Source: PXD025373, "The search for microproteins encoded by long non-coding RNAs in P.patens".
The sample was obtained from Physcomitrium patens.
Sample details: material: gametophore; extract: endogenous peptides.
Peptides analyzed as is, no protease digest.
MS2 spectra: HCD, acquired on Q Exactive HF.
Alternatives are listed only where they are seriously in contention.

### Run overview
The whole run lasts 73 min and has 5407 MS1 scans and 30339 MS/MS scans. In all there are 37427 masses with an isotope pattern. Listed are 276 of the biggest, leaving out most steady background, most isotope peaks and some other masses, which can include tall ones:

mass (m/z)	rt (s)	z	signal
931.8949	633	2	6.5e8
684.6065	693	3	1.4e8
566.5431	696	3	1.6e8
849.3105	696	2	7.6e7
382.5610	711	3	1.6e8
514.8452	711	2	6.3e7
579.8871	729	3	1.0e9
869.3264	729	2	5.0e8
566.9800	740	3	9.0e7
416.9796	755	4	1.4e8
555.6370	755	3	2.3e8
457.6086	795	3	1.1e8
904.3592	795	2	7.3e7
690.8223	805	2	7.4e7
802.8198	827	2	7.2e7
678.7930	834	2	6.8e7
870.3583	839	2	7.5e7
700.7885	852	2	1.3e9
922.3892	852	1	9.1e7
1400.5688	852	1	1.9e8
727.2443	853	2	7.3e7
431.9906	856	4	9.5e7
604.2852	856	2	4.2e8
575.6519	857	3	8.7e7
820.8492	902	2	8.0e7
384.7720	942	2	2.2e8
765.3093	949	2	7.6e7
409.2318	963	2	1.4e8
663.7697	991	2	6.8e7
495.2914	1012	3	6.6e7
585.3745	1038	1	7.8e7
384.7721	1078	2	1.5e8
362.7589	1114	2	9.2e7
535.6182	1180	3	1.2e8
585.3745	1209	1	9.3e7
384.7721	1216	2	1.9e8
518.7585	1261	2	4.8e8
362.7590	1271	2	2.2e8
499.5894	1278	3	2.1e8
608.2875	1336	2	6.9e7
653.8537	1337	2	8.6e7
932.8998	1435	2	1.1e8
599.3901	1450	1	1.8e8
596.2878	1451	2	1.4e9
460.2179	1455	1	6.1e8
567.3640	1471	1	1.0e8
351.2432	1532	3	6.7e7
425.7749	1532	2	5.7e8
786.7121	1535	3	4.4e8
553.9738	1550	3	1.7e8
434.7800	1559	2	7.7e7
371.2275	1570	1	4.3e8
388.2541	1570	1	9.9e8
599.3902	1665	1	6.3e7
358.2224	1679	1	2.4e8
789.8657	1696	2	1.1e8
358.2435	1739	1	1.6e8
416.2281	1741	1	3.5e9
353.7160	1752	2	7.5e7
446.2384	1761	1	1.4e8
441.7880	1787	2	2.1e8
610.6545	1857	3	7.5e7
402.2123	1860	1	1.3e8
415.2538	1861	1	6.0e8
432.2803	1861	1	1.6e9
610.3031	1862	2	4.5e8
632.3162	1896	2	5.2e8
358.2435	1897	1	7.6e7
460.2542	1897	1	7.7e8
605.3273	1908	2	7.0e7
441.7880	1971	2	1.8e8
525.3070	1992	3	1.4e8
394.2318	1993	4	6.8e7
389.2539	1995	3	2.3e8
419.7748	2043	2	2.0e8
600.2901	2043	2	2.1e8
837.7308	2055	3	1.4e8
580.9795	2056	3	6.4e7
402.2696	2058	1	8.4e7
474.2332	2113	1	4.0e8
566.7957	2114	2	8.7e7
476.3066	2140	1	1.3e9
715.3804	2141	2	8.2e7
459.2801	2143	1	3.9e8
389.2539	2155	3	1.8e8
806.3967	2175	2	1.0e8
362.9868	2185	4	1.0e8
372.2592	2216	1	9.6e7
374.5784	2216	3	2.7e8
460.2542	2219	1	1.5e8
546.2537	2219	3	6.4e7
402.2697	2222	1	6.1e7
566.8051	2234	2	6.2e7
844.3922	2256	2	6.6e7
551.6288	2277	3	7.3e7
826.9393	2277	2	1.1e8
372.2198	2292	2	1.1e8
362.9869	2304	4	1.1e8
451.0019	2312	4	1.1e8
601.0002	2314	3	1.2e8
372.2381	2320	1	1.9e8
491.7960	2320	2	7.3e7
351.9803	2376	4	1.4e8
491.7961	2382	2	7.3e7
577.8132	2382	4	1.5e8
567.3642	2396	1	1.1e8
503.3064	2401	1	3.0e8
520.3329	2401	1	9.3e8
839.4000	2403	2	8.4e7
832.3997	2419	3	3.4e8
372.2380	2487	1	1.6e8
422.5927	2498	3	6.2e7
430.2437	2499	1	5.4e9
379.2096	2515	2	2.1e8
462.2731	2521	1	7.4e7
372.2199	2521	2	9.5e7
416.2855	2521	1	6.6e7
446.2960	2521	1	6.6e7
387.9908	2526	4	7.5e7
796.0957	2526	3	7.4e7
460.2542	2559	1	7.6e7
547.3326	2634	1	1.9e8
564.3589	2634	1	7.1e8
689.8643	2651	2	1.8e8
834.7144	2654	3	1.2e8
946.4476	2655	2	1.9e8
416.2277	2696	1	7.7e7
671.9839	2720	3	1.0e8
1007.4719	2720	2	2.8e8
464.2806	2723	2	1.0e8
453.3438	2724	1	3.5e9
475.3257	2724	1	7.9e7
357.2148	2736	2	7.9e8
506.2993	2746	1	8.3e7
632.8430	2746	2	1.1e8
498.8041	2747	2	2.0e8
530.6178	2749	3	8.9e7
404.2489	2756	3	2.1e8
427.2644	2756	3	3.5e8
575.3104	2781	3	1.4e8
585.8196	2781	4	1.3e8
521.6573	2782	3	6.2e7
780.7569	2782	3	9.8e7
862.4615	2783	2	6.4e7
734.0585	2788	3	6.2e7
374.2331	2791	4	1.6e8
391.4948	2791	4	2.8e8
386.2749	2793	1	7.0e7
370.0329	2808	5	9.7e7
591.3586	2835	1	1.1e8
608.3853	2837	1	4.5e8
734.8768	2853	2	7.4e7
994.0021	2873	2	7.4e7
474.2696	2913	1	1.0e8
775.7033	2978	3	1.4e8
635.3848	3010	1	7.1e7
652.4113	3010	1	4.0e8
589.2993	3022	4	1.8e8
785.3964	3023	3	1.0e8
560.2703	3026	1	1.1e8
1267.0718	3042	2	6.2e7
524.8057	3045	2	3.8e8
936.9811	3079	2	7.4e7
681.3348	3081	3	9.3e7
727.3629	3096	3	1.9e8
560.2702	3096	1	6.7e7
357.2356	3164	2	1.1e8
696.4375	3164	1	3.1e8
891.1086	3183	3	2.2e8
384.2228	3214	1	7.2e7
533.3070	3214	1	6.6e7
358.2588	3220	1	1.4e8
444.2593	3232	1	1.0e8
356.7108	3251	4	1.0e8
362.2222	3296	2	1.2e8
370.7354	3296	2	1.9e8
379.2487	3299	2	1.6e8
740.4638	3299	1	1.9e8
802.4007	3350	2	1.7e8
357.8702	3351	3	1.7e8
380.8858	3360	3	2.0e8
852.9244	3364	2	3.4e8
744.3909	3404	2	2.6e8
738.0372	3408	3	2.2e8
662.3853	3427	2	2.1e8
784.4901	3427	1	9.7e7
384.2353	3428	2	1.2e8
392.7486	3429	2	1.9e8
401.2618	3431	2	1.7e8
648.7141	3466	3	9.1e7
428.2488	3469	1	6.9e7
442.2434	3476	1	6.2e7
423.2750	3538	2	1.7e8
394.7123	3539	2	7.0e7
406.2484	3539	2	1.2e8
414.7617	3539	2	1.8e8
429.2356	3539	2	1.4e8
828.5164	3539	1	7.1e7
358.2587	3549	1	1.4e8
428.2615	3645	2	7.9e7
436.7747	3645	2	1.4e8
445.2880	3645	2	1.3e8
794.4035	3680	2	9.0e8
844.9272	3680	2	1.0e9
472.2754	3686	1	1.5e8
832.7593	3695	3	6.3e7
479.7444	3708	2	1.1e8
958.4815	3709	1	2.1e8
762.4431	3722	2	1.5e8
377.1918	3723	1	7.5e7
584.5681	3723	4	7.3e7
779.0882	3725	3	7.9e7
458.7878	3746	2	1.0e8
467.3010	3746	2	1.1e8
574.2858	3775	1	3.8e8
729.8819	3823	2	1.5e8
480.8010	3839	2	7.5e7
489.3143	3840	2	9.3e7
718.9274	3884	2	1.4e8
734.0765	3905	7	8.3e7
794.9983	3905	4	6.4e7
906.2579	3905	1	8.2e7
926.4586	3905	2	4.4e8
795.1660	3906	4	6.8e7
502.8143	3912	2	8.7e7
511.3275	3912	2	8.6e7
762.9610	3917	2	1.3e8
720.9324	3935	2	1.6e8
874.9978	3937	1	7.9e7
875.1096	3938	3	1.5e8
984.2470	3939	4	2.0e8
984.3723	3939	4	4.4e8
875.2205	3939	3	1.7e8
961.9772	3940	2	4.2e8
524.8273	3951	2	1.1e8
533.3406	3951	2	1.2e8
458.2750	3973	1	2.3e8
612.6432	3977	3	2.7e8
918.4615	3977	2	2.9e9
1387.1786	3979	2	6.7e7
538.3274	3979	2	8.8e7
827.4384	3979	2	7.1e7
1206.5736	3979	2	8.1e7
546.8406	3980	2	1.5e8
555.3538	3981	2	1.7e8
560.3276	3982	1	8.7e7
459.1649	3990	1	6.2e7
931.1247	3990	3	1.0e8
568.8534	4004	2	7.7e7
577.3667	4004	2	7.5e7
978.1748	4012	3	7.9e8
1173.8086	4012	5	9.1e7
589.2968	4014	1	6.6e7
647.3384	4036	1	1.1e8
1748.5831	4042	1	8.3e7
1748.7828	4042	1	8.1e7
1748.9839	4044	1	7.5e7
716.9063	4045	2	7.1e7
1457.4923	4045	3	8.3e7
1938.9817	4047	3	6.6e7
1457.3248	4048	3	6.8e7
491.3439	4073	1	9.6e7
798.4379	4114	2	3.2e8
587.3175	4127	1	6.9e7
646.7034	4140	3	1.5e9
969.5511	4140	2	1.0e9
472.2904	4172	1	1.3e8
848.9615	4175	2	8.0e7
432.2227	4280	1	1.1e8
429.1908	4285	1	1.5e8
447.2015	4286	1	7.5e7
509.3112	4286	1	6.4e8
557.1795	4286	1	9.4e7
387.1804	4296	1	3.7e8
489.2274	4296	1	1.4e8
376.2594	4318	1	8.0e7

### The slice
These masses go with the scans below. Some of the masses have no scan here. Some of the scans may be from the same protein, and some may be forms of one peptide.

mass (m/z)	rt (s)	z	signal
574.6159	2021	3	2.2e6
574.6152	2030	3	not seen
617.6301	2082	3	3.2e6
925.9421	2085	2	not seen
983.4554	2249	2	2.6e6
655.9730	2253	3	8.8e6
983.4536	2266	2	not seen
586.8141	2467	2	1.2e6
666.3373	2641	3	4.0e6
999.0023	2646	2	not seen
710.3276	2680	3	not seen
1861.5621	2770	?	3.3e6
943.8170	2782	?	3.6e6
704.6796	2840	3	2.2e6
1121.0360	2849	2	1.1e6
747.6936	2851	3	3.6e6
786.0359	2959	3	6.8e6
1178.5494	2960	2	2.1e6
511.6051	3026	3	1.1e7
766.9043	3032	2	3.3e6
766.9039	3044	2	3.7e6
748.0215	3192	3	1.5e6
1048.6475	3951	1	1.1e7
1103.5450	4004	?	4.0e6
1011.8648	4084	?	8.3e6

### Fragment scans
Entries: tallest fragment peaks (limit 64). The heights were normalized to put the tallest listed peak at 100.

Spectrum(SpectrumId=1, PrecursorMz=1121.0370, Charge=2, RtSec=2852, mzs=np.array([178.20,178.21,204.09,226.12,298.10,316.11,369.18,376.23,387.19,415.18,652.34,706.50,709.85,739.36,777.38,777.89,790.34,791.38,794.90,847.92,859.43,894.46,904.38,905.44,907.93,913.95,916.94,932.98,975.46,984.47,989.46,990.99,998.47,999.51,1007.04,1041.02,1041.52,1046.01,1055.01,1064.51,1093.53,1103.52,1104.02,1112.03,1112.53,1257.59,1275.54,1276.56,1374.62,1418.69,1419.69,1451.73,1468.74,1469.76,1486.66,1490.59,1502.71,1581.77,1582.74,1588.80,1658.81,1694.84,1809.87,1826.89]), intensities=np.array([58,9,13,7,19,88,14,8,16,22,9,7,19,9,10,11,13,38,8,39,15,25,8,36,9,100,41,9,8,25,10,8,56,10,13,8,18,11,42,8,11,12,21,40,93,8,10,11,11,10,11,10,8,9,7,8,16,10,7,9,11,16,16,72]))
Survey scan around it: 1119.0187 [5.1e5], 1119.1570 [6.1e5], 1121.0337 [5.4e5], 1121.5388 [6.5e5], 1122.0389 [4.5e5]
Candidate: EDAVPAGVKVEELNHEDYLN, 99%
Protein: Plastocyanin (LOC112295042, A9RDX6)
Explained peaks: 790.34: y6, 904.38: y7, 1374.62: y11, 1502.71: y12, 1658.81: y14, 1826.89: y16, 913.95: y16 2+, 316.11: b3, 415.18: b4, 739.36: b8, 1451.73: b14, 1588.80: b15, 794.90: b15 2+, 859.43: b16 2+, 916.94: b17 2+, 998.47: b18 2+, 1055.01: b19 2+, 1809.87: y16-NH3, 905.44: y16-NH3 2+, 298.10: b3-H2O, 907.93: b17-H2O 2+, 989.46: b18-H2O 2+, 1046.01: b19-H2O 2+, 387.19: a4, 1112.03: parent-H2O 2+, 1112.53: parent-NH3 2+, 226.12: internal PAG

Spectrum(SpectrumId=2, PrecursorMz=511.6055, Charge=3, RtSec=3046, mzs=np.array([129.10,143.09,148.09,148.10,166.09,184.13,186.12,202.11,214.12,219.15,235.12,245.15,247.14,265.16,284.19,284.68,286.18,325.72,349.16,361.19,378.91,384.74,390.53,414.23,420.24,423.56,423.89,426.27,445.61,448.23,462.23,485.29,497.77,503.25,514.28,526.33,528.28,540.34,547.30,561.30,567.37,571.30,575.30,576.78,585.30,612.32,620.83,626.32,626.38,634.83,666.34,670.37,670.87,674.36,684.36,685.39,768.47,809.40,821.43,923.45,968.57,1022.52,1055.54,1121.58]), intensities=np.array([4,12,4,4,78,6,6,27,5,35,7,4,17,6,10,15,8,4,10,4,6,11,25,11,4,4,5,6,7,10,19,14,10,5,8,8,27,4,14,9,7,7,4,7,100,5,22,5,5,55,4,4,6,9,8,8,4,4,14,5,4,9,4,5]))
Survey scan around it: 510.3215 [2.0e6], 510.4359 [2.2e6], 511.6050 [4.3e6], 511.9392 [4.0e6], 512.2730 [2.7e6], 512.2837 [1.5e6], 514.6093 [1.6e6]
Candidate: FVNNKAFPHNVVF, 99%
Protein: Plastocyanin (LOC112295042, A9RDX6)
Explained peaks: 166.09: y1, 265.16: y2, 247.14: b2, 361.19: b3, 674.36: b6, 821.43: b7, 1055.54: b9, 528.28: b9 2+, 585.30: b10 2+, 634.83: b11 2+, 684.36: b12 2+, 576.78: b10-NH3 2+, 626.32: b11-NH3 2+, 219.15: a2, 186.12: internal VN-CO, 214.12: internal VN, 235.12: internal PH, 349.16: internal PHN, 448.23: internal PHNV, 547.30: internal PHNVV

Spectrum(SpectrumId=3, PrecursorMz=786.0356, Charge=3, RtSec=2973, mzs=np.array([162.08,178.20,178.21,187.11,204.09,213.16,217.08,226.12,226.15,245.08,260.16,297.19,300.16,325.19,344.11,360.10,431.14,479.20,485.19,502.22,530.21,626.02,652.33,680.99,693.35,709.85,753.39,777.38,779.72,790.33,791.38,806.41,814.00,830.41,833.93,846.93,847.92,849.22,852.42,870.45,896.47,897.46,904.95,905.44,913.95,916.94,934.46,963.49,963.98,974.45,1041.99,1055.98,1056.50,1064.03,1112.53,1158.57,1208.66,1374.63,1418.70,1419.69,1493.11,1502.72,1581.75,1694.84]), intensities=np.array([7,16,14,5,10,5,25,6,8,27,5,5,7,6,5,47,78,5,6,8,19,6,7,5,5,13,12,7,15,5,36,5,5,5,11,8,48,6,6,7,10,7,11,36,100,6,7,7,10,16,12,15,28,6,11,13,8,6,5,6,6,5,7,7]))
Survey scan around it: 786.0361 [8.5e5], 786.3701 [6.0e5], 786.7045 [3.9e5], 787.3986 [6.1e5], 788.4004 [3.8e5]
Relative to scan 1, this peptide measures about 115.03 Da heavier. Shared peaks include that scan's y11, y12 and y16 2+. Moved by the same mass, divided by the ion's charge: scan 1's b3 to 431.14 (b4 here), b4 to 530.21 (b5 here), b15 2+ to 852.42 (b16 2+ here), b16 2+ to 916.94 (b17 2+ here), b17 2+ to 974.45 (b18 2+ here).
Candidate: DEDAVPAGVKVEELNHEDYLN, 99%
Protein: Plastocyanin (LOC112295042, A9RDX6)
Explained peaks: 1374.63: y11, 1502.72: y12, 913.95: y16 2+, 963.49: y17 2+, 245.08: b2, 360.10: b3, 431.14: b4, 530.21: b5, 852.42: b16 2+, 916.94: b17 2+, 974.45: b18 2+, 1055.98: b19 2+, 1112.53: b20 2+, 904.95: y16-H2O 2+, 905.44: y16-NH3 2+, 217.08: a2, 502.22: a5, 226.12: internal PAG, 325.19: internal VPAG, 963.98: y17 2+ isotope

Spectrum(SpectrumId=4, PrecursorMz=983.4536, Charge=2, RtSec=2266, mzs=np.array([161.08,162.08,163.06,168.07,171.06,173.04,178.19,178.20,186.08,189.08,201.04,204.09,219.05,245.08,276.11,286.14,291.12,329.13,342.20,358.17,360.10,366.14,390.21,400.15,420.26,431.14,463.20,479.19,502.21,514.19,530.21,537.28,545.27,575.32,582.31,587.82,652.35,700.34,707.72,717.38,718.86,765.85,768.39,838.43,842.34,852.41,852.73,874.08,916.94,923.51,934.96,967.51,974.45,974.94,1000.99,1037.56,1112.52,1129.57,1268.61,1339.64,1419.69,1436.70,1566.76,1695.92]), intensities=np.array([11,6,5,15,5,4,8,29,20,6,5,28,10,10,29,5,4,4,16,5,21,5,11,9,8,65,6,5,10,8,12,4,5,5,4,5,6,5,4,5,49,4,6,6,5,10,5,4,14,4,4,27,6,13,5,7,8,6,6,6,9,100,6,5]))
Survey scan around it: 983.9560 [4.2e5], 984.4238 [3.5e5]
Relative to scan 3, the neutral mass is about 390.19 Da lighter. Shared peaks include that scan's b2, b3, b4, b5, b16 2+ and b17 2+. Moved by the same mass, divided by the ion's charge: that scan's y12 to 1112.52 (y9 here), y16 2+ to 718.86 (y13 2+ here), y17 2+ to 768.39 (y14 2+ here).
Candidate: DEDAVPAGVKVEELNHED, 99%
Protein: Plastocyanin (LOC112295042, A9RDX6)
Explained peaks: 400.15: y3, 514.19: y4, 1112.52: y9, 1268.61: y11, 1436.70: y13, 718.86: y13 2+, 768.39: y14 2+, 245.08: b2, 360.10: b3, 431.14: b4, 530.21: b5, 1339.64: b13, 1566.76: b15, 852.41: b16 2+, 916.94: b17 2+, 1419.69: y13-NH3, 502.21: a5, 974.45: parent-H2O 2+, 974.94: parent-NH3 2+, 286.14: internal DAV

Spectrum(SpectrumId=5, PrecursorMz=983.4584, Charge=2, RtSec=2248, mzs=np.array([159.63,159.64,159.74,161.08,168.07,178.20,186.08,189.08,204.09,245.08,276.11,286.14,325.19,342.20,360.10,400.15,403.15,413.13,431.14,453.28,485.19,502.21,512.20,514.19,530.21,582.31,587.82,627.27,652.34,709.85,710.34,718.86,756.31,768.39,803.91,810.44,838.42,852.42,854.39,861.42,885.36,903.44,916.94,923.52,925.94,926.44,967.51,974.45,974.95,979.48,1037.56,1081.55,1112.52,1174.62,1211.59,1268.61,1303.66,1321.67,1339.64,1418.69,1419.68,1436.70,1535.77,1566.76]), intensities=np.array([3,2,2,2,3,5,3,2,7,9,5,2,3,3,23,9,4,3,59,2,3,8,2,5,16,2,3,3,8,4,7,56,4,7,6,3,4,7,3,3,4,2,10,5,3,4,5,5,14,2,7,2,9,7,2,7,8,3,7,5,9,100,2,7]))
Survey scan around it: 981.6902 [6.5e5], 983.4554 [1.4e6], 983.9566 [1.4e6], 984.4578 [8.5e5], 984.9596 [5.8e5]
The same precursor as scan 4 and at about the same time. Shared peaks include scan 4's b17 2+, y3, y4, y9, y11, y13, y13 2+ and y14 2+.
Candidate: DEDAVPAGVKVEELNHED, 99%
Protein: Plastocyanin (LOC112295042, A9RDX6)
Explained peaks: 400.15: y3, 514.19: y4, 756.31: y6, 885.36: y7, 1112.52: y9, 1211.59: y10, 1268.61: y11, 1436.70: y13, 718.86: y13 2+, 1535.77: y14, 768.39: y14 2+, 803.91: y15 2+, 861.42: y16 2+, 925.94: y17 2+, 245.08: b2, 360.10: b3, 431.14: b4, 530.21: b5, 854.39: b9, 1081.55: b11, 1339.64: b13, 1566.76: b15, 852.42: b16 2+, 916.94: b17 2+, 1418.69: y13-H2O, 1419.68: y13-NH3, 709.85: y13-H2O 2+, 710.34: y13-NH3 2+, 413.13: b4-H2O, 512.20: b5-H2O, 403.15: a4, 502.21: a5, 974.45: parent-H2O 2+, 974.95: parent-NH3 2+, 286.14: internal DAV, 325.19: internal VPAG, 453.28: internal PAGVK, 926.44: y17 2+ isotope

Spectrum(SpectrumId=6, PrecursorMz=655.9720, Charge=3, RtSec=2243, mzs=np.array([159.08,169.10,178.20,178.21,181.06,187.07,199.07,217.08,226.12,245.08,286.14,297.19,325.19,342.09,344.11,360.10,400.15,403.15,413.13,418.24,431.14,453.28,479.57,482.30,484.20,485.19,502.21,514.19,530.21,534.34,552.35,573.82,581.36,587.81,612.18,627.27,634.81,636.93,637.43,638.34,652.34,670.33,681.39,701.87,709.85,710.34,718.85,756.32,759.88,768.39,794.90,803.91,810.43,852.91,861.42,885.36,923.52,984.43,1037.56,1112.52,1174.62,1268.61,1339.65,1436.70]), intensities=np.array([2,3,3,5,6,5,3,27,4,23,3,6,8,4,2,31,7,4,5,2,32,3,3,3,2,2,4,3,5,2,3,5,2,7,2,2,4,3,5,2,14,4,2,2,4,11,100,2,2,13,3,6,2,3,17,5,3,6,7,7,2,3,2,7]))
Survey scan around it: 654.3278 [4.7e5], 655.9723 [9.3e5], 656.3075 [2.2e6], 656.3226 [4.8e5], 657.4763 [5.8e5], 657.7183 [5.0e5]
Same neutral mass as scan 4, at another charge and at about the same time. The peaks in common include that scan's b13, y3, y4, y9, y11, y13, y13 2+ and y14 2+.
Candidate: DEDAVPAGVKVEELNHED, 99%
Protein: Plastocyanin (LOC112295042, A9RDX6)
Explained peaks: 400.15: y3, 514.19: y4, 756.32: y6, 885.36: y7, 984.43: y8, 1112.52: y9, 1268.61: y11, 634.81: y11 2+, 1436.70: y13, 718.85: y13 2+, 768.39: y14 2+, 803.91: y15 2+, 861.42: y16 2+, 245.08: b2, 360.10: b3, 431.14: b4, 530.21: b5, 1339.65: b13, 484.20: y8-NH3 2+, 709.85: y13-H2O 2+, 710.34: y13-NH3 2+, 759.88: y14-NH3 2+, 794.90: y15-H2O 2+, 852.91: y16-NH3 2+, 342.09: b3-H2O, 413.13: b4-H2O, 217.08: a2, 403.15: a4, 502.21: a5, 159.08: internal DA-CO, 169.10: internal PA, 187.07: internal DA, 226.12: internal PAG, 286.14: internal DAV, 325.19: internal VPAG, 453.28: internal PAGVK, 552.35: internal PAGVKV

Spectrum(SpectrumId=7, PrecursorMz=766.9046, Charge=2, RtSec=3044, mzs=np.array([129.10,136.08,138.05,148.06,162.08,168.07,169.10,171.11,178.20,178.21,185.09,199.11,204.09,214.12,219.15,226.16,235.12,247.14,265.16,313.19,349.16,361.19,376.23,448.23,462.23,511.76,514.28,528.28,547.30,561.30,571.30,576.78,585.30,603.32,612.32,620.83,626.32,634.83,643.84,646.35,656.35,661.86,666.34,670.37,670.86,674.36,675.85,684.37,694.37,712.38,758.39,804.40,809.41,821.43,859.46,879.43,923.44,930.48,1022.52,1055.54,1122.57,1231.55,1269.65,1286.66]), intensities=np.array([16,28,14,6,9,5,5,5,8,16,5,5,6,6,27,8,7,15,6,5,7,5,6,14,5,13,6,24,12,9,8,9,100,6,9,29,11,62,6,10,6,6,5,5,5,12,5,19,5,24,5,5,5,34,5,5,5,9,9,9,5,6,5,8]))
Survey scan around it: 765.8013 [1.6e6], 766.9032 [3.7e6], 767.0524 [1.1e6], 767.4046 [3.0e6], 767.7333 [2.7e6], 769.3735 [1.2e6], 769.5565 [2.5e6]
The same neutral mass as scan 2, in a different charge state and at about the same time. The peaks in common include scan 2's b6, b7, b9, b9 2+, b10 2+, b11 2+, b12 2+ and y2.
Candidate: FVNNKAFPHNVVF, 99%
Protein: Plastocyanin (LOC112295042, A9RDX6)
Explained peaks: 265.16: y2, 712.38: y6, 859.46: y7, 930.48: y8, 1286.66: y11, 643.84: y11 2+, 247.14: b2, 361.19: b3, 603.32: b5, 674.36: b6, 821.43: b7, 1055.54: b9, 528.28: b9 2+, 585.30: b10 2+, 634.83: b11 2+, 684.37: b12 2+, 1269.65: y11-NH3, 656.35: b6-H2O, 804.40: b7-NH3, 576.78: b10-NH3 2+, 626.32: b11-NH3 2+, 675.85: b12-NH3 2+, 219.15: a2, 758.39: parent-NH3 2+, 214.12: internal VN, 235.12: internal PH, 313.19: internal NVV, 349.16: internal PHN, 448.23: internal PHNV, 547.30: internal PHNVV

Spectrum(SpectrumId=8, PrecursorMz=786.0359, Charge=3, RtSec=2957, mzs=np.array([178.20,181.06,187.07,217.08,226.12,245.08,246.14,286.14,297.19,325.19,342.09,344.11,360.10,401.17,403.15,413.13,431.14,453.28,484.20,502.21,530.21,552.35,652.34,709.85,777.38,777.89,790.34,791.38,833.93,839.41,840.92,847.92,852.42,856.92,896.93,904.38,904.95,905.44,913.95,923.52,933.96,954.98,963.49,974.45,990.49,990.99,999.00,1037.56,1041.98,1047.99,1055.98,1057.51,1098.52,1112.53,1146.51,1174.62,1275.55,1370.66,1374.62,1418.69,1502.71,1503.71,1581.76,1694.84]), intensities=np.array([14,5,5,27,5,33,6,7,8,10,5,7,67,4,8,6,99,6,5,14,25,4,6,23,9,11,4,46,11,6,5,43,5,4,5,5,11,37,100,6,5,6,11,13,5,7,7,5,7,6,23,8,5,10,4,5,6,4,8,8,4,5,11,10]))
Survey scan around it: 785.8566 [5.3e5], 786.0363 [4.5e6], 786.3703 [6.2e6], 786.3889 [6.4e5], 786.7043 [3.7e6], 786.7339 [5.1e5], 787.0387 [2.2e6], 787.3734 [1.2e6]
The same precursor as scan 3 and at about the same time. Shared peaks include that scan's b16 2+, b18 2+, b19 2+, b20 2+, y11, y12, y16 2+ and y17 2+.
Candidate: DEDAVPAGVKVEELNHEDYLN, 99%
Protein: Plastocyanin (LOC112295042, A9RDX6)
Explained peaks: 246.14: y2, 790.34: y6, 904.38: y7, 1146.51: y9, 1275.55: y10, 1374.62: y11, 1502.71: y12, 913.95: y16 2+, 963.49: y17 2+, 999.00: y18 2+, 245.08: b2, 360.10: b3, 431.14: b4, 530.21: b5, 852.42: b16 2+, 974.45: b18 2+, 1055.98: b19 2+, 1112.53: b20 2+, 904.95: y16-H2O 2+, 905.44: y16-NH3 2+, 954.98: y17-NH3 2+, 990.49: y18-NH3 2+, 1047.99: y19-NH3 2+, 342.09: b3-H2O, 413.13: b4-H2O, 217.08: a2, 403.15: a4, 502.21: a5, 187.07: internal DA, 226.12: internal PAG, 286.14: internal DAV, 325.19: internal VPAG, 453.28: internal PAGVK, 552.35: internal PAGVKV, 990.99: y18-NH3 2+ isotope, 1503.71: y12 isotope

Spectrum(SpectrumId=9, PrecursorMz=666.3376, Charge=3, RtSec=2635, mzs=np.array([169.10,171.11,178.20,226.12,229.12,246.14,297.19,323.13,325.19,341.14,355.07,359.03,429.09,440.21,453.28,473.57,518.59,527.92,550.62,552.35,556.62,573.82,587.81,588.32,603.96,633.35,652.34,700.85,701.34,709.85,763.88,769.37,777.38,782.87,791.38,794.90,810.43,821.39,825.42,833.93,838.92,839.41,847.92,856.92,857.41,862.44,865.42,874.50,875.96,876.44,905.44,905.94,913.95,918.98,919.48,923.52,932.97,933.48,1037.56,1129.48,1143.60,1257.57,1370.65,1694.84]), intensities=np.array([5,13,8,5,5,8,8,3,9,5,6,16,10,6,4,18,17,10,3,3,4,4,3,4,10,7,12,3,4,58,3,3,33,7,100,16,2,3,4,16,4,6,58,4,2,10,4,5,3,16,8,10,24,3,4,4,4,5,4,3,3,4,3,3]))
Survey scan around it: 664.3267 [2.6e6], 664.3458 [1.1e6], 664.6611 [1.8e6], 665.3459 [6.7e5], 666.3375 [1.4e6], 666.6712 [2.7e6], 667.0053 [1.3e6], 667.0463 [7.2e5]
Relative to scan 1, this peptide measures about 244.07 Da lighter. Shared peaks include that scan's y16 2+. Shifted by that mass, divided by the ion's charge: scan 1's b4 to 171.11 (b2 here), b17 2+ to 794.90 (b15 2+ here), b18 2+ to 876.44 (b16 2+ here), b19 2+ to 932.97 (b17 2+ here).
Candidate: AVPAGVKVEELNHEDYLN, 90%
Protein: Plastocyanin (LOC112295042, A9RDX6)
Explained peaks: 246.14: y2, 865.42: y15 2+, 913.95: y16 2+, 171.11: b2, 794.90: b15 2+, 876.44: b16 2+, 932.97: b17 2+, 229.12: y2-NH3, 1129.48: y9-NH3, 821.39: y14-NH3 2+, 905.44: y16-NH3 2+, 905.94: y16-NH3 2+ isotope, 933.48: b17 2+ isotope

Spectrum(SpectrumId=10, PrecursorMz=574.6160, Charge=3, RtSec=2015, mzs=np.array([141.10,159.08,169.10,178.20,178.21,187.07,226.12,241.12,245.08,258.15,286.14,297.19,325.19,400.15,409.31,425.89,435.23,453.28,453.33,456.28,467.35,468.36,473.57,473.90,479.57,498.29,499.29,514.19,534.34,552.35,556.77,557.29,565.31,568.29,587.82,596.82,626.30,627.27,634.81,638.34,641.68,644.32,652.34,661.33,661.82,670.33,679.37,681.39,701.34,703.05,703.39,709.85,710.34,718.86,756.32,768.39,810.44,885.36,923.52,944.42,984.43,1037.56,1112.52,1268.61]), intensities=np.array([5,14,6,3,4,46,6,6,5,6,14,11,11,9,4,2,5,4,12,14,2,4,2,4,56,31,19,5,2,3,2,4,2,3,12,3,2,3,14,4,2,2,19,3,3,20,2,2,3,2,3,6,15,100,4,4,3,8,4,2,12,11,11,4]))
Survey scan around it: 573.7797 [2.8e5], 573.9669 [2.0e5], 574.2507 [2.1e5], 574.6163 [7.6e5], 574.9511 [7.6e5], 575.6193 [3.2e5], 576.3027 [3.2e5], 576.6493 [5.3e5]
Against scan 4, the neutral mass is about 244.07 Da lighter. The peaks in common include that scan's y3, y4, y9, y11, y13 2+ and y14 2+. Shifted by that mass: that scan's b4 to 187.07 (b2 here), b5 to 286.14 (b3 here).
Candidate: DAVPAGVKVEELNHED, 99%
Protein: Plastocyanin (LOC112295042, A9RDX6)
Explained peaks: 400.15: y3, 514.19: y4, 627.27: y5, 756.32: y6, 885.36: y7, 984.43: y8, 1112.52: y9, 556.77: y9 2+, 1268.61: y11, 634.81: y11 2+, 670.33: y12 2+, 718.86: y13 2+, 479.57: y13 3+, 768.39: y14 2+, 187.07: b2, 286.14: b3, 245.08: y2-H2O, 626.30: y11-NH3 2+, 661.82: y12-NH3 2+, 709.85: y13-H2O 2+, 710.34: y13-NH3 2+, 159.08: a2, 258.15: a3, 141.10: internal PA-CO, 169.10: internal PA, 226.12: internal PAG, 325.19: internal VPAG, 453.28: internal PAGVK, 456.28: internal VKVE, 552.35: internal PAGVKV

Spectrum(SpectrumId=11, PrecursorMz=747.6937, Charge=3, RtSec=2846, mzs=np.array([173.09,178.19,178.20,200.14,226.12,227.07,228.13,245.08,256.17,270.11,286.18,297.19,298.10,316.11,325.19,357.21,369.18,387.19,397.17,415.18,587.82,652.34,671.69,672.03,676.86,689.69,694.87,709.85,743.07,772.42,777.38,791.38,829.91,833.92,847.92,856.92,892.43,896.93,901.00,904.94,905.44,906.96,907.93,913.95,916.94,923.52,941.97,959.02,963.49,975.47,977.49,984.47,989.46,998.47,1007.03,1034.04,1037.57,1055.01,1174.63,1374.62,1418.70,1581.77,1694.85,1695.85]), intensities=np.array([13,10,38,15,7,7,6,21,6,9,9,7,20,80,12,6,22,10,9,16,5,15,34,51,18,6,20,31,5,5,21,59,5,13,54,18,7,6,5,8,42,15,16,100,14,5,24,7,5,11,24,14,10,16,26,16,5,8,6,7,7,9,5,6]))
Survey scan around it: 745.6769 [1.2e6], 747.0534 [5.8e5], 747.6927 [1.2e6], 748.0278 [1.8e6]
The same neutral mass as scan 1, in a different charge state and at about the same time. The peaks in common include that scan's b3, b4, b17 2+, b18 2+, b19 2+, y11 and y16 2+.
Candidate: EDAVPAGVKVEELNHEDYLN, 90%
Protein: Plastocyanin (LOC112295042, A9RDX6)
Explained peaks: 1374.62: y11, 829.91: y14 2+, 913.95: y16 2+, 963.49: y17 2+, 245.08: b2, 316.11: b3, 415.18: b4, 916.94: b17 2+, 998.47: b18 2+, 1055.01: b19 2+, 228.13: y2-H2O, 904.94: y16-H2O 2+, 905.44: y16-NH3 2+, 227.07: b2-H2O, 298.10: b3-H2O, 397.17: b4-H2O, 907.93: b17-H2O 2+, 989.46: b18-H2O 2+, 387.19: a4, 226.12: internal PAG, 325.19: internal VPAG, 357.21: internal KVE

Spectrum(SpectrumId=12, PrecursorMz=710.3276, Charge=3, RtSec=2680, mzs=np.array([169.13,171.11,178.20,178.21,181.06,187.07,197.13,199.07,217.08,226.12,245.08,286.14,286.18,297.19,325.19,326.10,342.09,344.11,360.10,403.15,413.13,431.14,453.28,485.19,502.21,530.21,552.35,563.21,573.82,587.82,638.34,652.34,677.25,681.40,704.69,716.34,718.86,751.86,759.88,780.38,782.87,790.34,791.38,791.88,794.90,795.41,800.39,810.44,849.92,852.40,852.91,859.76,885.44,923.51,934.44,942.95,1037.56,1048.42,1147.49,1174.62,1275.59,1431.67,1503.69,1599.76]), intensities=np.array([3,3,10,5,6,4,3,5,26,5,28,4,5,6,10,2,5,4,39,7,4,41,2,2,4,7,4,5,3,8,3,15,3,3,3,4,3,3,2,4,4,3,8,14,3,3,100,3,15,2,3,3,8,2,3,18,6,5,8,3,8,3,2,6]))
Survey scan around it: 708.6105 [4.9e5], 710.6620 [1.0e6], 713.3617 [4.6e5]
Compared with scan 5, the neutral mass is about 163.06 Da heavier. Recurring here: that scan's b2, b3, b4 and b5. Moved by the same mass: that scan's y3 to 563.21 (y4 here), y4 to 677.25 (y5 here), y7 to 1048.42 (y8 here), y9 to 1275.59 (y10 here), y11 to 1431.67 (y12 here).
Candidate: DEDAVPAGVKVEELNHEDY, 99%
Protein: Plastocyanin (LOC112295042, A9RDX6)
Explained peaks: 563.21: y4, 677.25: y5, 790.34: y6, 1048.42: y8, 1147.49: y9, 1275.59: y10, 1431.67: y12, 716.34: y12 2+, 751.86: y13 2+, 1599.76: y14, 800.39: y14 2+, 849.92: y15 2+, 885.44: y16 2+, 942.95: y17 2+, 245.08: b2, 360.10: b3, 431.14: b4, 530.21: b5, 791.38: y14-H2O 2+, 791.88: y14-NH3 2+, 934.44: y17-NH3 2+, 342.09: b3-H2O, 413.13: b4-H2O, 217.08: a2, 403.15: a4, 502.21: a5, 169.13: internal VP-CO, 171.11: internal AV, 187.07: internal DA, 197.13: internal VP, 226.12: internal PAG, 286.14: internal DAV, 325.19: internal VPAG, 453.28: internal PAGVK, 552.35: internal PAGVKV

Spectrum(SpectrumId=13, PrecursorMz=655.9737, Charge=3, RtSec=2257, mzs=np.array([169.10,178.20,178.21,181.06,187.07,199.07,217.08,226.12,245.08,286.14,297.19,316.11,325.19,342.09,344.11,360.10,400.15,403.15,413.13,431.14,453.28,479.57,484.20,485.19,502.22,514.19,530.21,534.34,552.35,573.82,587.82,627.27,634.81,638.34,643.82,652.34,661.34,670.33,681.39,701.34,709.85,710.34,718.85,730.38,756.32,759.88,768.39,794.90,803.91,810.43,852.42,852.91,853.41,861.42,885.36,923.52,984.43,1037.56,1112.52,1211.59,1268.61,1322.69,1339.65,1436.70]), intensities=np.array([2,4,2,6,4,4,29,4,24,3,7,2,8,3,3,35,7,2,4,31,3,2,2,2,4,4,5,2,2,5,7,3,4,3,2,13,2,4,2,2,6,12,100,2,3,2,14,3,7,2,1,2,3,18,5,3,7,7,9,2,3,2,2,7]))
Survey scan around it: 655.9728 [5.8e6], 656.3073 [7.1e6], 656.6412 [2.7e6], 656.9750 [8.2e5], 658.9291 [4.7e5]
The same neutral mass as scan 5, in a different charge state and at about the same time. Recurring here: that scan's y9, y10, y11, y13, y13 2+, y14 2+, y15 2+ and y16 2+.
Candidate: DEDAVPAGVKVEELNHED, 99%
Protein: Plastocyanin (LOC112295042, A9RDX6)
Explained peaks: 400.15: y3, 514.19: y4, 756.32: y6, 885.36: y7, 984.43: y8, 1112.52: y9, 1211.59: y10, 1268.61: y11, 634.81: y11 2+, 1436.70: y13, 718.85: y13 2+, 768.39: y14 2+, 803.91: y15 2+, 861.42: y16 2+, 245.08: b2, 360.10: b3, 431.14: b4, 530.21: b5, 1339.65: b13, 670.33: b13 2+, 852.42: b16 2+, 484.20: y8-NH3 2+, 709.85: y13-H2O 2+, 710.34: y13-NH3 2+, 759.88: y14-NH3 2+, 794.90: y15-H2O 2+, 852.91: y16-NH3 2+, 342.09: b3-H2O, 413.13: b4-H2O, 217.08: a2, 403.15: a4, 502.22: a5, 169.10: internal PA, 187.07: internal DA, 226.12: internal PAG, 286.14: internal DAV, 316.11: internal EDA, 325.19: internal VPAG, 453.28: internal PAGVK, 552.35: internal PAGVKV, 853.41: y16-NH3 2+ isotope

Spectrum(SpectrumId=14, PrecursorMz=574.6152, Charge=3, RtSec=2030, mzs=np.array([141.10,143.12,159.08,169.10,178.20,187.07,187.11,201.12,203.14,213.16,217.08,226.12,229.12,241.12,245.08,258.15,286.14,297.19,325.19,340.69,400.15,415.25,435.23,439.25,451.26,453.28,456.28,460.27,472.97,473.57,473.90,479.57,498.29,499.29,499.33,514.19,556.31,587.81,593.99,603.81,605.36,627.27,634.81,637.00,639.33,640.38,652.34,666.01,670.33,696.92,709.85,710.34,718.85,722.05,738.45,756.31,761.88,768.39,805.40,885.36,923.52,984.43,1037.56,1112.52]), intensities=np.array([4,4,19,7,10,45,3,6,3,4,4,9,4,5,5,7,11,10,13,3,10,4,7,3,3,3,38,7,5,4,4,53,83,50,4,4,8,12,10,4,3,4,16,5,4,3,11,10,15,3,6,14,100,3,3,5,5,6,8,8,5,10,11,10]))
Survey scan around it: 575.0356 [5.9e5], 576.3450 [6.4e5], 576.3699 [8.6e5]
Same precursor as scan 10 and at about the same time. Shared peaks include that scan's y7, y8, y9, y11 2+, y12 2+, y13 2+, y13 3+ and y14 2+.
Candidate: DAVPAGVKVEELNHED, 99%
Protein: Plastocyanin (LOC112295042, A9RDX6)
Explained peaks: 400.15: y3, 514.19: y4, 627.27: y5, 756.31: y6, 885.36: y7, 984.43: y8, 1112.52: y9, 634.81: y11 2+, 670.33: y12 2+, 718.85: y13 2+, 479.57: y13 3+, 768.39: y14 2+, 187.07: b2, 286.14: b3, 245.08: y2-H2O, 709.85: y13-H2O 2+, 710.34: y13-NH3 2+, 159.08: a2, 258.15: a3, 226.12: internal PAG, 325.19: internal VPAG, 453.28: internal PAGVK, 456.28: internal VKVE

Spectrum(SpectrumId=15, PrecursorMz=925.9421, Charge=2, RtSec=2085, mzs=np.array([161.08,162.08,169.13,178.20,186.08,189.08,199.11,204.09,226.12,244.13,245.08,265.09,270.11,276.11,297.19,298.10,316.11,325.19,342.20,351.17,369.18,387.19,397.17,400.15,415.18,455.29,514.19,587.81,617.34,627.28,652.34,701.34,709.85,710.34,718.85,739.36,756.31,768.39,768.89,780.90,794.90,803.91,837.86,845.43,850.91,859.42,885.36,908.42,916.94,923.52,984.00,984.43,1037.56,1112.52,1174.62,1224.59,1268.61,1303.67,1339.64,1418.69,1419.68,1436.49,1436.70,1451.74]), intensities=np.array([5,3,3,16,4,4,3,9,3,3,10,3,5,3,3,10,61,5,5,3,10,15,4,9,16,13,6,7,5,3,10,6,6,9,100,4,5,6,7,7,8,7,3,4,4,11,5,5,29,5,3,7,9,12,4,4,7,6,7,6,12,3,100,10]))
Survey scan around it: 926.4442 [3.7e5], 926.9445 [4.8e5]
Relative to scan 4, the neutral mass is about 115.02 Da lighter. Shared peaks include that scan's y3, y4, y9, y11, y13, y13 2+ and y14 2+. Shifted by that mass, divided by the ion's charge: scan 4's b3 to 245.08 (b2 here), b4 to 316.11 (b3 here), b5 to 415.18 (b4 here), b15 to 1451.74 (b14 here), b16 2+ to 794.90 (b15 2+ here).
Candidate: EDAVPAGVKVEELNHED, 99%
Protein: Plastocyanin (LOC112295042, A9RDX6)
Explained peaks: 400.15: y3, 514.19: y4, 627.28: y5, 756.31: y6, 885.36: y7, 984.43: y8, 1112.52: y9, 1268.61: y11, 1339.64: y12, 1436.70: y13, 718.85: y13 2+, 768.39: y14 2+, 803.91: y15 2+, 245.08: b2, 316.11: b3, 415.18: b4, 739.36: b8, 1451.74: b14, 794.90: b15 2+, 859.42: b16 2+, 1418.69: y13-H2O, 1419.68: y13-NH3, 709.85: y13-H2O 2+, 710.34: y13-NH3 2+, 298.10: b3-H2O, 397.17: b4-H2O, 850.91: b16-NH3 2+, 387.19: a4, 916.94: parent-H2O 2+, 226.12: internal PAG, 325.19: internal VPAG, 768.89: y14 2+ isotope

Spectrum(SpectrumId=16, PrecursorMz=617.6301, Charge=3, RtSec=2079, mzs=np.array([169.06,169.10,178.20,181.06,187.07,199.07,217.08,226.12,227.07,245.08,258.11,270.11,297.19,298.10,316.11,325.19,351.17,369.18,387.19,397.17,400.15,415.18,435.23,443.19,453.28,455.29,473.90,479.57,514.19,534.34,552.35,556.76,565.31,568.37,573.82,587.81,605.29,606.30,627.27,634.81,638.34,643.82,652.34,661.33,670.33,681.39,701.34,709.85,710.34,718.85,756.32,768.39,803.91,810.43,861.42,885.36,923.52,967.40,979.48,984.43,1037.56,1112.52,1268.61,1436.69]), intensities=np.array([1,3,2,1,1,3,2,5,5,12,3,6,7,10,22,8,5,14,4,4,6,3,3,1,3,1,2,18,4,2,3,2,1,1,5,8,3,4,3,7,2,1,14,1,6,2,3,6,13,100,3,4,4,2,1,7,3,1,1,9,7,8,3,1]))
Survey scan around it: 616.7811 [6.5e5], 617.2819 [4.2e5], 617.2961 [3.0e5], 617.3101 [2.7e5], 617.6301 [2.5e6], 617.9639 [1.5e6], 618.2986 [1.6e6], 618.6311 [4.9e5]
Same neutral mass as scan 15, in a different charge state and at about the same time. Shared peaks include scan 15's y7, y8, y9, y11, y13, y13 2+, y14 2+ and y15 2+.
Candidate: EDAVPAGVKVEELNHED, 99%
Protein: Plastocyanin (LOC112295042, A9RDX6)
Explained peaks: 400.15: y3, 514.19: y4, 627.27: y5, 756.32: y6, 885.36: y7, 984.43: y8, 1112.52: y9, 556.76: y9 2+, 606.30: y10 2+, 1268.61: y11, 634.81: y11 2+, 670.33: y12 2+, 1436.69: y13, 718.85: y13 2+, 768.39: y14 2+, 803.91: y15 2+, 861.42: y16 2+, 245.08: b2, 316.11: b3, 415.18: b4, 967.40: y8-NH3, 709.85: y13-H2O 2+, 710.34: y13-NH3 2+, 227.07: b2-H2O, 298.10: b3-H2O, 397.17: b4-H2O, 217.08: a2, 387.19: a4, 169.10: internal PA, 187.07: internal DA, 226.12: internal PAG, 325.19: internal VPAG, 453.28: internal PAGVK, 552.35: internal PAGVKV

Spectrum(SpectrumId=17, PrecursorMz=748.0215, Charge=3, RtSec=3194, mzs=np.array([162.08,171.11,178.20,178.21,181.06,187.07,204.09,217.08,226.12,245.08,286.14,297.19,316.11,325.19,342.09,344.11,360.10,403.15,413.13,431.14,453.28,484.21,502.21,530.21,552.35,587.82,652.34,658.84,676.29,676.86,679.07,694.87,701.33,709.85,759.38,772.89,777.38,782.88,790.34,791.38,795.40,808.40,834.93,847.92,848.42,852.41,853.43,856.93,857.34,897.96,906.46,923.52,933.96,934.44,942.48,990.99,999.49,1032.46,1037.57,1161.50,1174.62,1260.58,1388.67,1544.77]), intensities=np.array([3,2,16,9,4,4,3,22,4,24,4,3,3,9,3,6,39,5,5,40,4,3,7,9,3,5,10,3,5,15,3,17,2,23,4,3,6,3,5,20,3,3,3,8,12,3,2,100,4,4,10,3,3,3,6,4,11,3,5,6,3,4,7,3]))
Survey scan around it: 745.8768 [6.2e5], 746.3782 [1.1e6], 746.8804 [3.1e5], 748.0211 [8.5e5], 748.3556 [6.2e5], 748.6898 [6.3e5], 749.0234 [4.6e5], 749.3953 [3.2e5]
Compared with scan 12, the neutral mass is about 113.08 Da heavier. The peaks in common include scan 12's b2, b3, b4 and b5. Moved by the same mass: scan 12's y4 to 676.29 (y5 here), y5 to 790.34 (y6 here), y8 to 1161.50 (y9 here), y9 to 1260.58 (y10 here), y10 to 1388.67 (y11 here).
Candidate: DEDAVPAGVKVEELNHEDYL, 99%
Protein: Plastocyanin (LOC112295042, A9RDX6)
Explained peaks: 676.29: y5, 790.34: y6, 1032.46: y8, 1161.50: y9, 1260.58: y10, 1388.67: y11, 1544.77: y13, 772.89: y13 2+, 808.40: y14 2+, 856.93: y15 2+, 906.46: y16 2+, 999.49: y18 2+, 245.08: b2, 360.10: b3, 431.14: b4, 530.21: b5, 852.41: b16 2+, 847.92: y15-H2O 2+, 848.42: y15-NH3 2+, 897.96: y16-NH3 2+, 342.09: b3-H2O, 413.13: b4-H2O, 217.08: a2, 403.15: a4, 502.21: a5, 171.11: internal AV, 187.07: internal DA, 226.12: internal PAG, 286.14: internal DAV, 316.11: internal EDA, 325.19: internal VPAG, 453.28: internal PAGVK, 552.35: internal PAGVKV

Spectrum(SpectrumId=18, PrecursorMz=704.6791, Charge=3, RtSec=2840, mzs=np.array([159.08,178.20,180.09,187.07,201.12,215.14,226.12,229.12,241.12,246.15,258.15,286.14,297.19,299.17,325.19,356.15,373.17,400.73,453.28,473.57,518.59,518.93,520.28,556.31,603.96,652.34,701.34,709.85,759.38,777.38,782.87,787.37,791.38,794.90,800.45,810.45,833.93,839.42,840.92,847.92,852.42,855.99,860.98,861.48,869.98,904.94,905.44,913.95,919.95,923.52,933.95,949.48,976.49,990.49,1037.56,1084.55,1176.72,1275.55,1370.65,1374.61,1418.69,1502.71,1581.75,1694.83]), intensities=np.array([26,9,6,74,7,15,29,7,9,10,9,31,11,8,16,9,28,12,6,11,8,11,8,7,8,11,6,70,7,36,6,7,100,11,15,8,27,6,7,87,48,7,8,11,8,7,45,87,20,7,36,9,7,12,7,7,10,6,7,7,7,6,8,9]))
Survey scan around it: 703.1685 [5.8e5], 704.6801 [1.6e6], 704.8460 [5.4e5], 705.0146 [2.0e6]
Relative to scan 9, the neutral mass is about 115.02 Da heavier. The peaks in common include scan 9's y2 and y16 2+. Shifted by that mass, divided by the ion's charge: scan 9's b2 to 286.14 (b3 here), b15 2+ to 852.42 (b16 2+ here), b16 2+ to 933.95 (b17 2+ here), b17 2+ to 990.49 (b18 2+ here).
Candidate: DAVPAGVKVEELNHEDYLN, 99%
Protein: Plastocyanin (LOC112295042, A9RDX6)
Explained peaks: 246.15: y2, 1275.55: y10, 1374.61: y11, 1502.71: y12, 913.95: y16 2+, 187.07: b2, 286.14: b3, 794.90: b15 2+, 852.42: b16 2+, 933.95: b17 2+, 990.49: b18 2+, 229.12: y2-NH3, 904.94: y16-H2O 2+, 905.44: y16-NH3 2+, 159.08: a2, 258.15: a3, 226.12: internal PAG, 325.19: internal VPAG, 453.28: internal PAGVK

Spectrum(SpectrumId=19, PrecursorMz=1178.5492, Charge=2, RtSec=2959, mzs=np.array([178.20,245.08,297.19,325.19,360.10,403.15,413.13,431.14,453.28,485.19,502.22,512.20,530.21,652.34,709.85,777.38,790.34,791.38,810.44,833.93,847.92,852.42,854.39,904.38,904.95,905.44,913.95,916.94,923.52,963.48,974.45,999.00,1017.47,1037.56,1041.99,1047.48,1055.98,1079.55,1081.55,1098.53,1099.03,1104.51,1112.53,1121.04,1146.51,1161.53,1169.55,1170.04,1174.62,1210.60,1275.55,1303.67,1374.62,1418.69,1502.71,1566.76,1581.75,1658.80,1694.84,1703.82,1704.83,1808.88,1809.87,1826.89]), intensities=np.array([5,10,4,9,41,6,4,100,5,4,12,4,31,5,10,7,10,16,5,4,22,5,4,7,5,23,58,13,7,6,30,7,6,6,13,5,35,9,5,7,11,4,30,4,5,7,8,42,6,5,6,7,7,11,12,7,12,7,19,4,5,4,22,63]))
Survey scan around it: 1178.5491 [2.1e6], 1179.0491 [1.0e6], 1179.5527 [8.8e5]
The same neutral mass as scan 3, in a different charge state and at about the same time. Shared peaks include that scan's b17 2+, b18 2+, b19 2+, b20 2+, y11, y12, y16 2+ and y17 2+.
Candidate: DEDAVPAGVKVEELNHEDYLN, 99%
Protein: Plastocyanin (LOC112295042, A9RDX6)
Explained peaks: 790.34: y6, 904.38: y7, 1017.47: y8, 1146.51: y9, 1275.55: y10, 1374.62: y11, 1502.71: y12, 1658.80: y14, 1826.89: y16, 913.95: y16 2+, 963.48: y17 2+, 999.00: y18 2+, 1121.04: y20 2+, 245.08: b2, 360.10: b3, 431.14: b4, 530.21: b5, 854.39: b9, 1081.55: b11, 1210.60: b12, 1566.76: b15, 1703.82: b16, 852.42: b16 2+, 916.94: b17 2+, 974.45: b18 2+, 1055.98: b19 2+, 1112.53: b20 2+, 1808.88: y16-H2O, 1809.87: y16-NH3, 904.95: y16-H2O 2+, 905.44: y16-NH3 2+, 413.13: b4-H2O, 512.20: b5-H2O, 1047.48: b19-NH3 2+, 403.15: a4, 502.22: a5, 1169.55: parent-H2O 2+, 1170.04: parent-NH3 2+, 325.19: internal VPAG, 453.28: internal PAGVK, 1704.83: b16 isotope

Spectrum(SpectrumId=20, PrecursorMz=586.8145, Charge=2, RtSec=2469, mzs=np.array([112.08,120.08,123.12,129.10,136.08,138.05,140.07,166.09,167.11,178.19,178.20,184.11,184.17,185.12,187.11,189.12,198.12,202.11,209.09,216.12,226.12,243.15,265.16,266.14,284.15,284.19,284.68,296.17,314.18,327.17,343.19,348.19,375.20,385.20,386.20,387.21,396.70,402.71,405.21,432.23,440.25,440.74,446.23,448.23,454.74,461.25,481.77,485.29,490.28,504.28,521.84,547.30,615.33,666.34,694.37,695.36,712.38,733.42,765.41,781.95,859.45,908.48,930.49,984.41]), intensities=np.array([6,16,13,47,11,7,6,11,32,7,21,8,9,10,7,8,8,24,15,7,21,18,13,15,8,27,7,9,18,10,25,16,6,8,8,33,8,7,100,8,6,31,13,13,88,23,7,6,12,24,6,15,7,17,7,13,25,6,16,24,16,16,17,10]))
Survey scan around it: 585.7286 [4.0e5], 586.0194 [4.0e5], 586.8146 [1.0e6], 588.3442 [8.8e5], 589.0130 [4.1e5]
Against scan 7, the neutral mass is about 360.18 Da lighter. Recurring here: scan 7's y2, y6, y7 and y8. Shifted by that mass, divided by the ion's charge: that scan's b5 to 243.15 (b2 here), b6 to 314.18 (b3 here), b7 to 461.25 (b4 here), b9 to 695.36 (b6 here), b9 2+ to 348.19 (b6 2+ here).
Candidate: NKAFPHNVVF, 99%
Protein: Plastocyanin (LOC112295042, A9RDX6)
Explained peaks: 166.09: y1, 265.16: y2, 615.33: y5, 712.38: y6, 859.45: y7, 930.49: y8, 243.15: b2, 314.18: b3, 461.25: b4, 695.36: b6, 348.19: b6 2+, 405.21: b7 2+, 908.48: b8, 454.74: b8 2+, 504.28: b9 2+, 226.12: b2-NH3, 296.17: b3-H2O, 396.70: b7-NH3 2+, 446.23: b8-NH3 2+, 448.23: internal PHNV, 547.30: internal PHNVV, 120.08: Imm-F

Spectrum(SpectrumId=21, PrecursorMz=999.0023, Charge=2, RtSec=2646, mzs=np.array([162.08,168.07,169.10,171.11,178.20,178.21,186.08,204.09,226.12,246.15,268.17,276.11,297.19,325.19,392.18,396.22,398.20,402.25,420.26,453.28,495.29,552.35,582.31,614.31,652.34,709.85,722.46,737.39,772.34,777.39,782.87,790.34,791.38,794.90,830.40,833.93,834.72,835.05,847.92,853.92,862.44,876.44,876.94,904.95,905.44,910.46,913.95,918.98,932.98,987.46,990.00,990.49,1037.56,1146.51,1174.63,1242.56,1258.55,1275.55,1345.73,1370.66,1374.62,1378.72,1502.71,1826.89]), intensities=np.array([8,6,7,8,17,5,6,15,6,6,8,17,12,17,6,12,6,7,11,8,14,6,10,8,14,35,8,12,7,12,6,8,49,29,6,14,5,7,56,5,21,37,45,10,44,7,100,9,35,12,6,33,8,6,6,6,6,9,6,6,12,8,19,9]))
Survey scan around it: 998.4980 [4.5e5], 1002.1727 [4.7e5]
The same neutral mass as scan 9, in a different charge state and at about the same time. Shared peaks include that scan's b2, b15 2+, b16 2+, b17 2+, y2 and y16 2+.
Candidate: AVPAGVKVEELNHEDYLN, 99%
Protein: Plastocyanin (LOC112295042, A9RDX6)
Explained peaks: 246.15: y2, 790.34: y6, 1146.51: y9, 1275.55: y10, 1374.62: y11, 1502.71: y12, 1826.89: y16, 913.95: y16 2+, 171.11: b2, 268.17: b3, 396.22: b5, 495.29: b6, 722.46: b8, 737.39: b14 2+, 794.90: b15 2+, 876.44: b16 2+, 932.98: b17 2+, 392.18: y3-NH3, 904.95: y16-H2O 2+, 905.44: y16-NH3 2+, 990.00: parent-H2O 2+, 990.49: parent-NH3 2+, 169.10: internal PA, 226.12: internal PAG, 325.19: internal VPAG, 453.28: internal PAGVK, 552.35: internal PAGVKV, 876.94: b16 2+ isotope

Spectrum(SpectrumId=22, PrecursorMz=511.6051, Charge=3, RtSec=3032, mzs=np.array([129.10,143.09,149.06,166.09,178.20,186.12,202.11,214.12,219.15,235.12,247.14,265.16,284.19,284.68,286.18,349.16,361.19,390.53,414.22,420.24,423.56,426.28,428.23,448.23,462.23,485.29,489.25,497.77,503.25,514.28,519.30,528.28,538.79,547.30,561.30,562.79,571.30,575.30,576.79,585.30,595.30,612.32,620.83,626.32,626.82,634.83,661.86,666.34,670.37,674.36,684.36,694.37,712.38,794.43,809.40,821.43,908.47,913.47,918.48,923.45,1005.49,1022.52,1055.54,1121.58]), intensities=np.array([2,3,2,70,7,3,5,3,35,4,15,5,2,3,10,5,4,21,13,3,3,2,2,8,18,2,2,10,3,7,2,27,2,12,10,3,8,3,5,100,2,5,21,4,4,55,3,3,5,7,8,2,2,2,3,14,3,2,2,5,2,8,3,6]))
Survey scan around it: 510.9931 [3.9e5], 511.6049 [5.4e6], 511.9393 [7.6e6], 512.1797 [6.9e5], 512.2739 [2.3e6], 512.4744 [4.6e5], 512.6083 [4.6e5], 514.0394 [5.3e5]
The same neutral mass as scan 7, at another charge and at about the same time. Recurring here: scan 7's b7, b9, b9 2+, b10 2+, b11 2+, b12 2+, y2 and y6.
Candidate: FVNNKAFPHNVVF, 99%
Protein: Plastocyanin (LOC112295042, A9RDX6)
Explained peaks: 166.09: y1, 265.16: y2, 712.38: y6, 247.14: b2, 361.19: b3, 674.36: b6, 821.43: b7, 918.48: b8, 1055.54: b9, 528.28: b9 2+, 585.30: b10 2+, 634.83: b11 2+, 684.36: b12 2+, 576.79: b10-NH3 2+, 626.32: b11-NH3 2+, 219.15: a2, 186.12: internal VN-CO, 214.12: internal VN, 235.12: internal PH, 349.16: internal PHN, 428.23: internal NNKA, 448.23: internal PHNV, 547.30: internal PHNVV, 626.82: b11-NH3 2+ isotope

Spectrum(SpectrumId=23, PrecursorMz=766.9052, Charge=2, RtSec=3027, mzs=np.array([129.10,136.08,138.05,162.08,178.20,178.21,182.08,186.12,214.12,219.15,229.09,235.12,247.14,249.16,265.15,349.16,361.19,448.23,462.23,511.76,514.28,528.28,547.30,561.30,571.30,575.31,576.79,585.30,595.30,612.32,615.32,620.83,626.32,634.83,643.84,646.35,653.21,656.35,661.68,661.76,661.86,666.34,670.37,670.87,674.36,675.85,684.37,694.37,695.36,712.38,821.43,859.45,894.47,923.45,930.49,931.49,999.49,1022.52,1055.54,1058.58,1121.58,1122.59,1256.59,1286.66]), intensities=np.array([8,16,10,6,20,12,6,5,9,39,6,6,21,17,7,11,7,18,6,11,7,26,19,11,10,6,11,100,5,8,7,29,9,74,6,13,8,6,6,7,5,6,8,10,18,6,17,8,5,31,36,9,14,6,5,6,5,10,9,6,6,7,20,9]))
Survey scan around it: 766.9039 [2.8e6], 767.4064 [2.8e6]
Same neutral mass as scan 2, in a different charge state and at about the same time. The peaks in common include scan 2's b6, b7, b9, b9 2+, b10 2+, b11 2+, b12 2+ and y2.
Candidate: FVNNKAFPHNVVF, 99%
Protein: Plastocyanin (LOC112295042, A9RDX6)
Explained peaks: 265.15: y2, 615.32: y5, 712.38: y6, 859.45: y7, 930.49: y8, 1058.58: y9, 1286.66: y11, 643.84: y11 2+, 247.14: b2, 361.19: b3, 674.36: b6, 821.43: b7, 1055.54: b9, 528.28: b9 2+, 585.30: b10 2+, 634.83: b11 2+, 684.37: b12 2+, 656.35: b6-H2O, 576.79: b10-NH3 2+, 626.32: b11-NH3 2+, 675.85: b12-NH3 2+, 219.15: a2, 186.12: internal VN-CO, 214.12: internal VN, 229.09: internal NN, 235.12: internal PH, 349.16: internal PHN, 448.23: internal PHNV, 547.30: internal PHNVV

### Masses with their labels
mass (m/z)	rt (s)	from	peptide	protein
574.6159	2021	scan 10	DAVPAGVKVEELNHED	Plastocyanin (A9RDX6)
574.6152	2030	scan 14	DAVPAGVKVEELNHED	Plastocyanin (A9RDX6)
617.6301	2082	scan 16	EDAVPAGVKVEELNHED	Plastocyanin (A9RDX6)
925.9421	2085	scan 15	EDAVPAGVKVEELNHED	Plastocyanin (A9RDX6)
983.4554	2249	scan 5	DEDAVPAGVKVEELNHED	Plastocyanin (A9RDX6)
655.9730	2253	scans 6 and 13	DEDAVPAGVKVEELNHED	Plastocyanin (A9RDX6)
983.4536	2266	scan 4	DEDAVPAGVKVEELNHED	Plastocyanin (A9RDX6)
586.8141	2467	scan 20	NKAFPHNVVF	Plastocyanin (A9RDX6)
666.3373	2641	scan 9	AVPAGVKVEELNHEDYLN	Plastocyanin (A9RDX6)
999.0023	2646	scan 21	AVPAGVKVEELNHEDYLN	Plastocyanin (A9RDX6)
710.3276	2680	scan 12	DEDAVPAGVKVEELNHEDY	Plastocyanin (A9RDX6)
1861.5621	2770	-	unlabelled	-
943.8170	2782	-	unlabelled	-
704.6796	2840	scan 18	DAVPAGVKVEELNHEDYLN	Plastocyanin (A9RDX6)
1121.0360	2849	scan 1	EDAVPAGVKVEELNHEDYLN	Plastocyanin (A9RDX6)
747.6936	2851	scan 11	EDAVPAGVKVEELNHEDYLN	Plastocyanin (A9RDX6)
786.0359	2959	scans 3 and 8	DEDAVPAGVKVEELNHEDYLN	Plastocyanin (A9RDX6)
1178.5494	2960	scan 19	DEDAVPAGVKVEELNHEDYLN	Plastocyanin (A9RDX6)
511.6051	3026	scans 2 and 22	FVNNKAFPHNVVF	Plastocyanin (A9RDX6)
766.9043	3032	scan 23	FVNNKAFPHNVVF	Plastocyanin (A9RDX6)
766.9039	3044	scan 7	FVNNKAFPHNVVF	Plastocyanin (A9RDX6)
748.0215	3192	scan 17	DEDAVPAGVKVEELNHEDYL	Plastocyanin (A9RDX6)
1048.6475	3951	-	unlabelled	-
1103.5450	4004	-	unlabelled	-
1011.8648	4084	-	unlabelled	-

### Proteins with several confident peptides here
- Scans 1, 2, 3, 4, 5, 6, 7, 8, 9, 10, 11, 12, 13, 14, 15, 16, 17, 18, 19, 20, 21, 22 and 23: 11 peptides of Plastocyanin (LOC112295042, A9RDX6). These scans cover residues 98-131 of its 166 residues.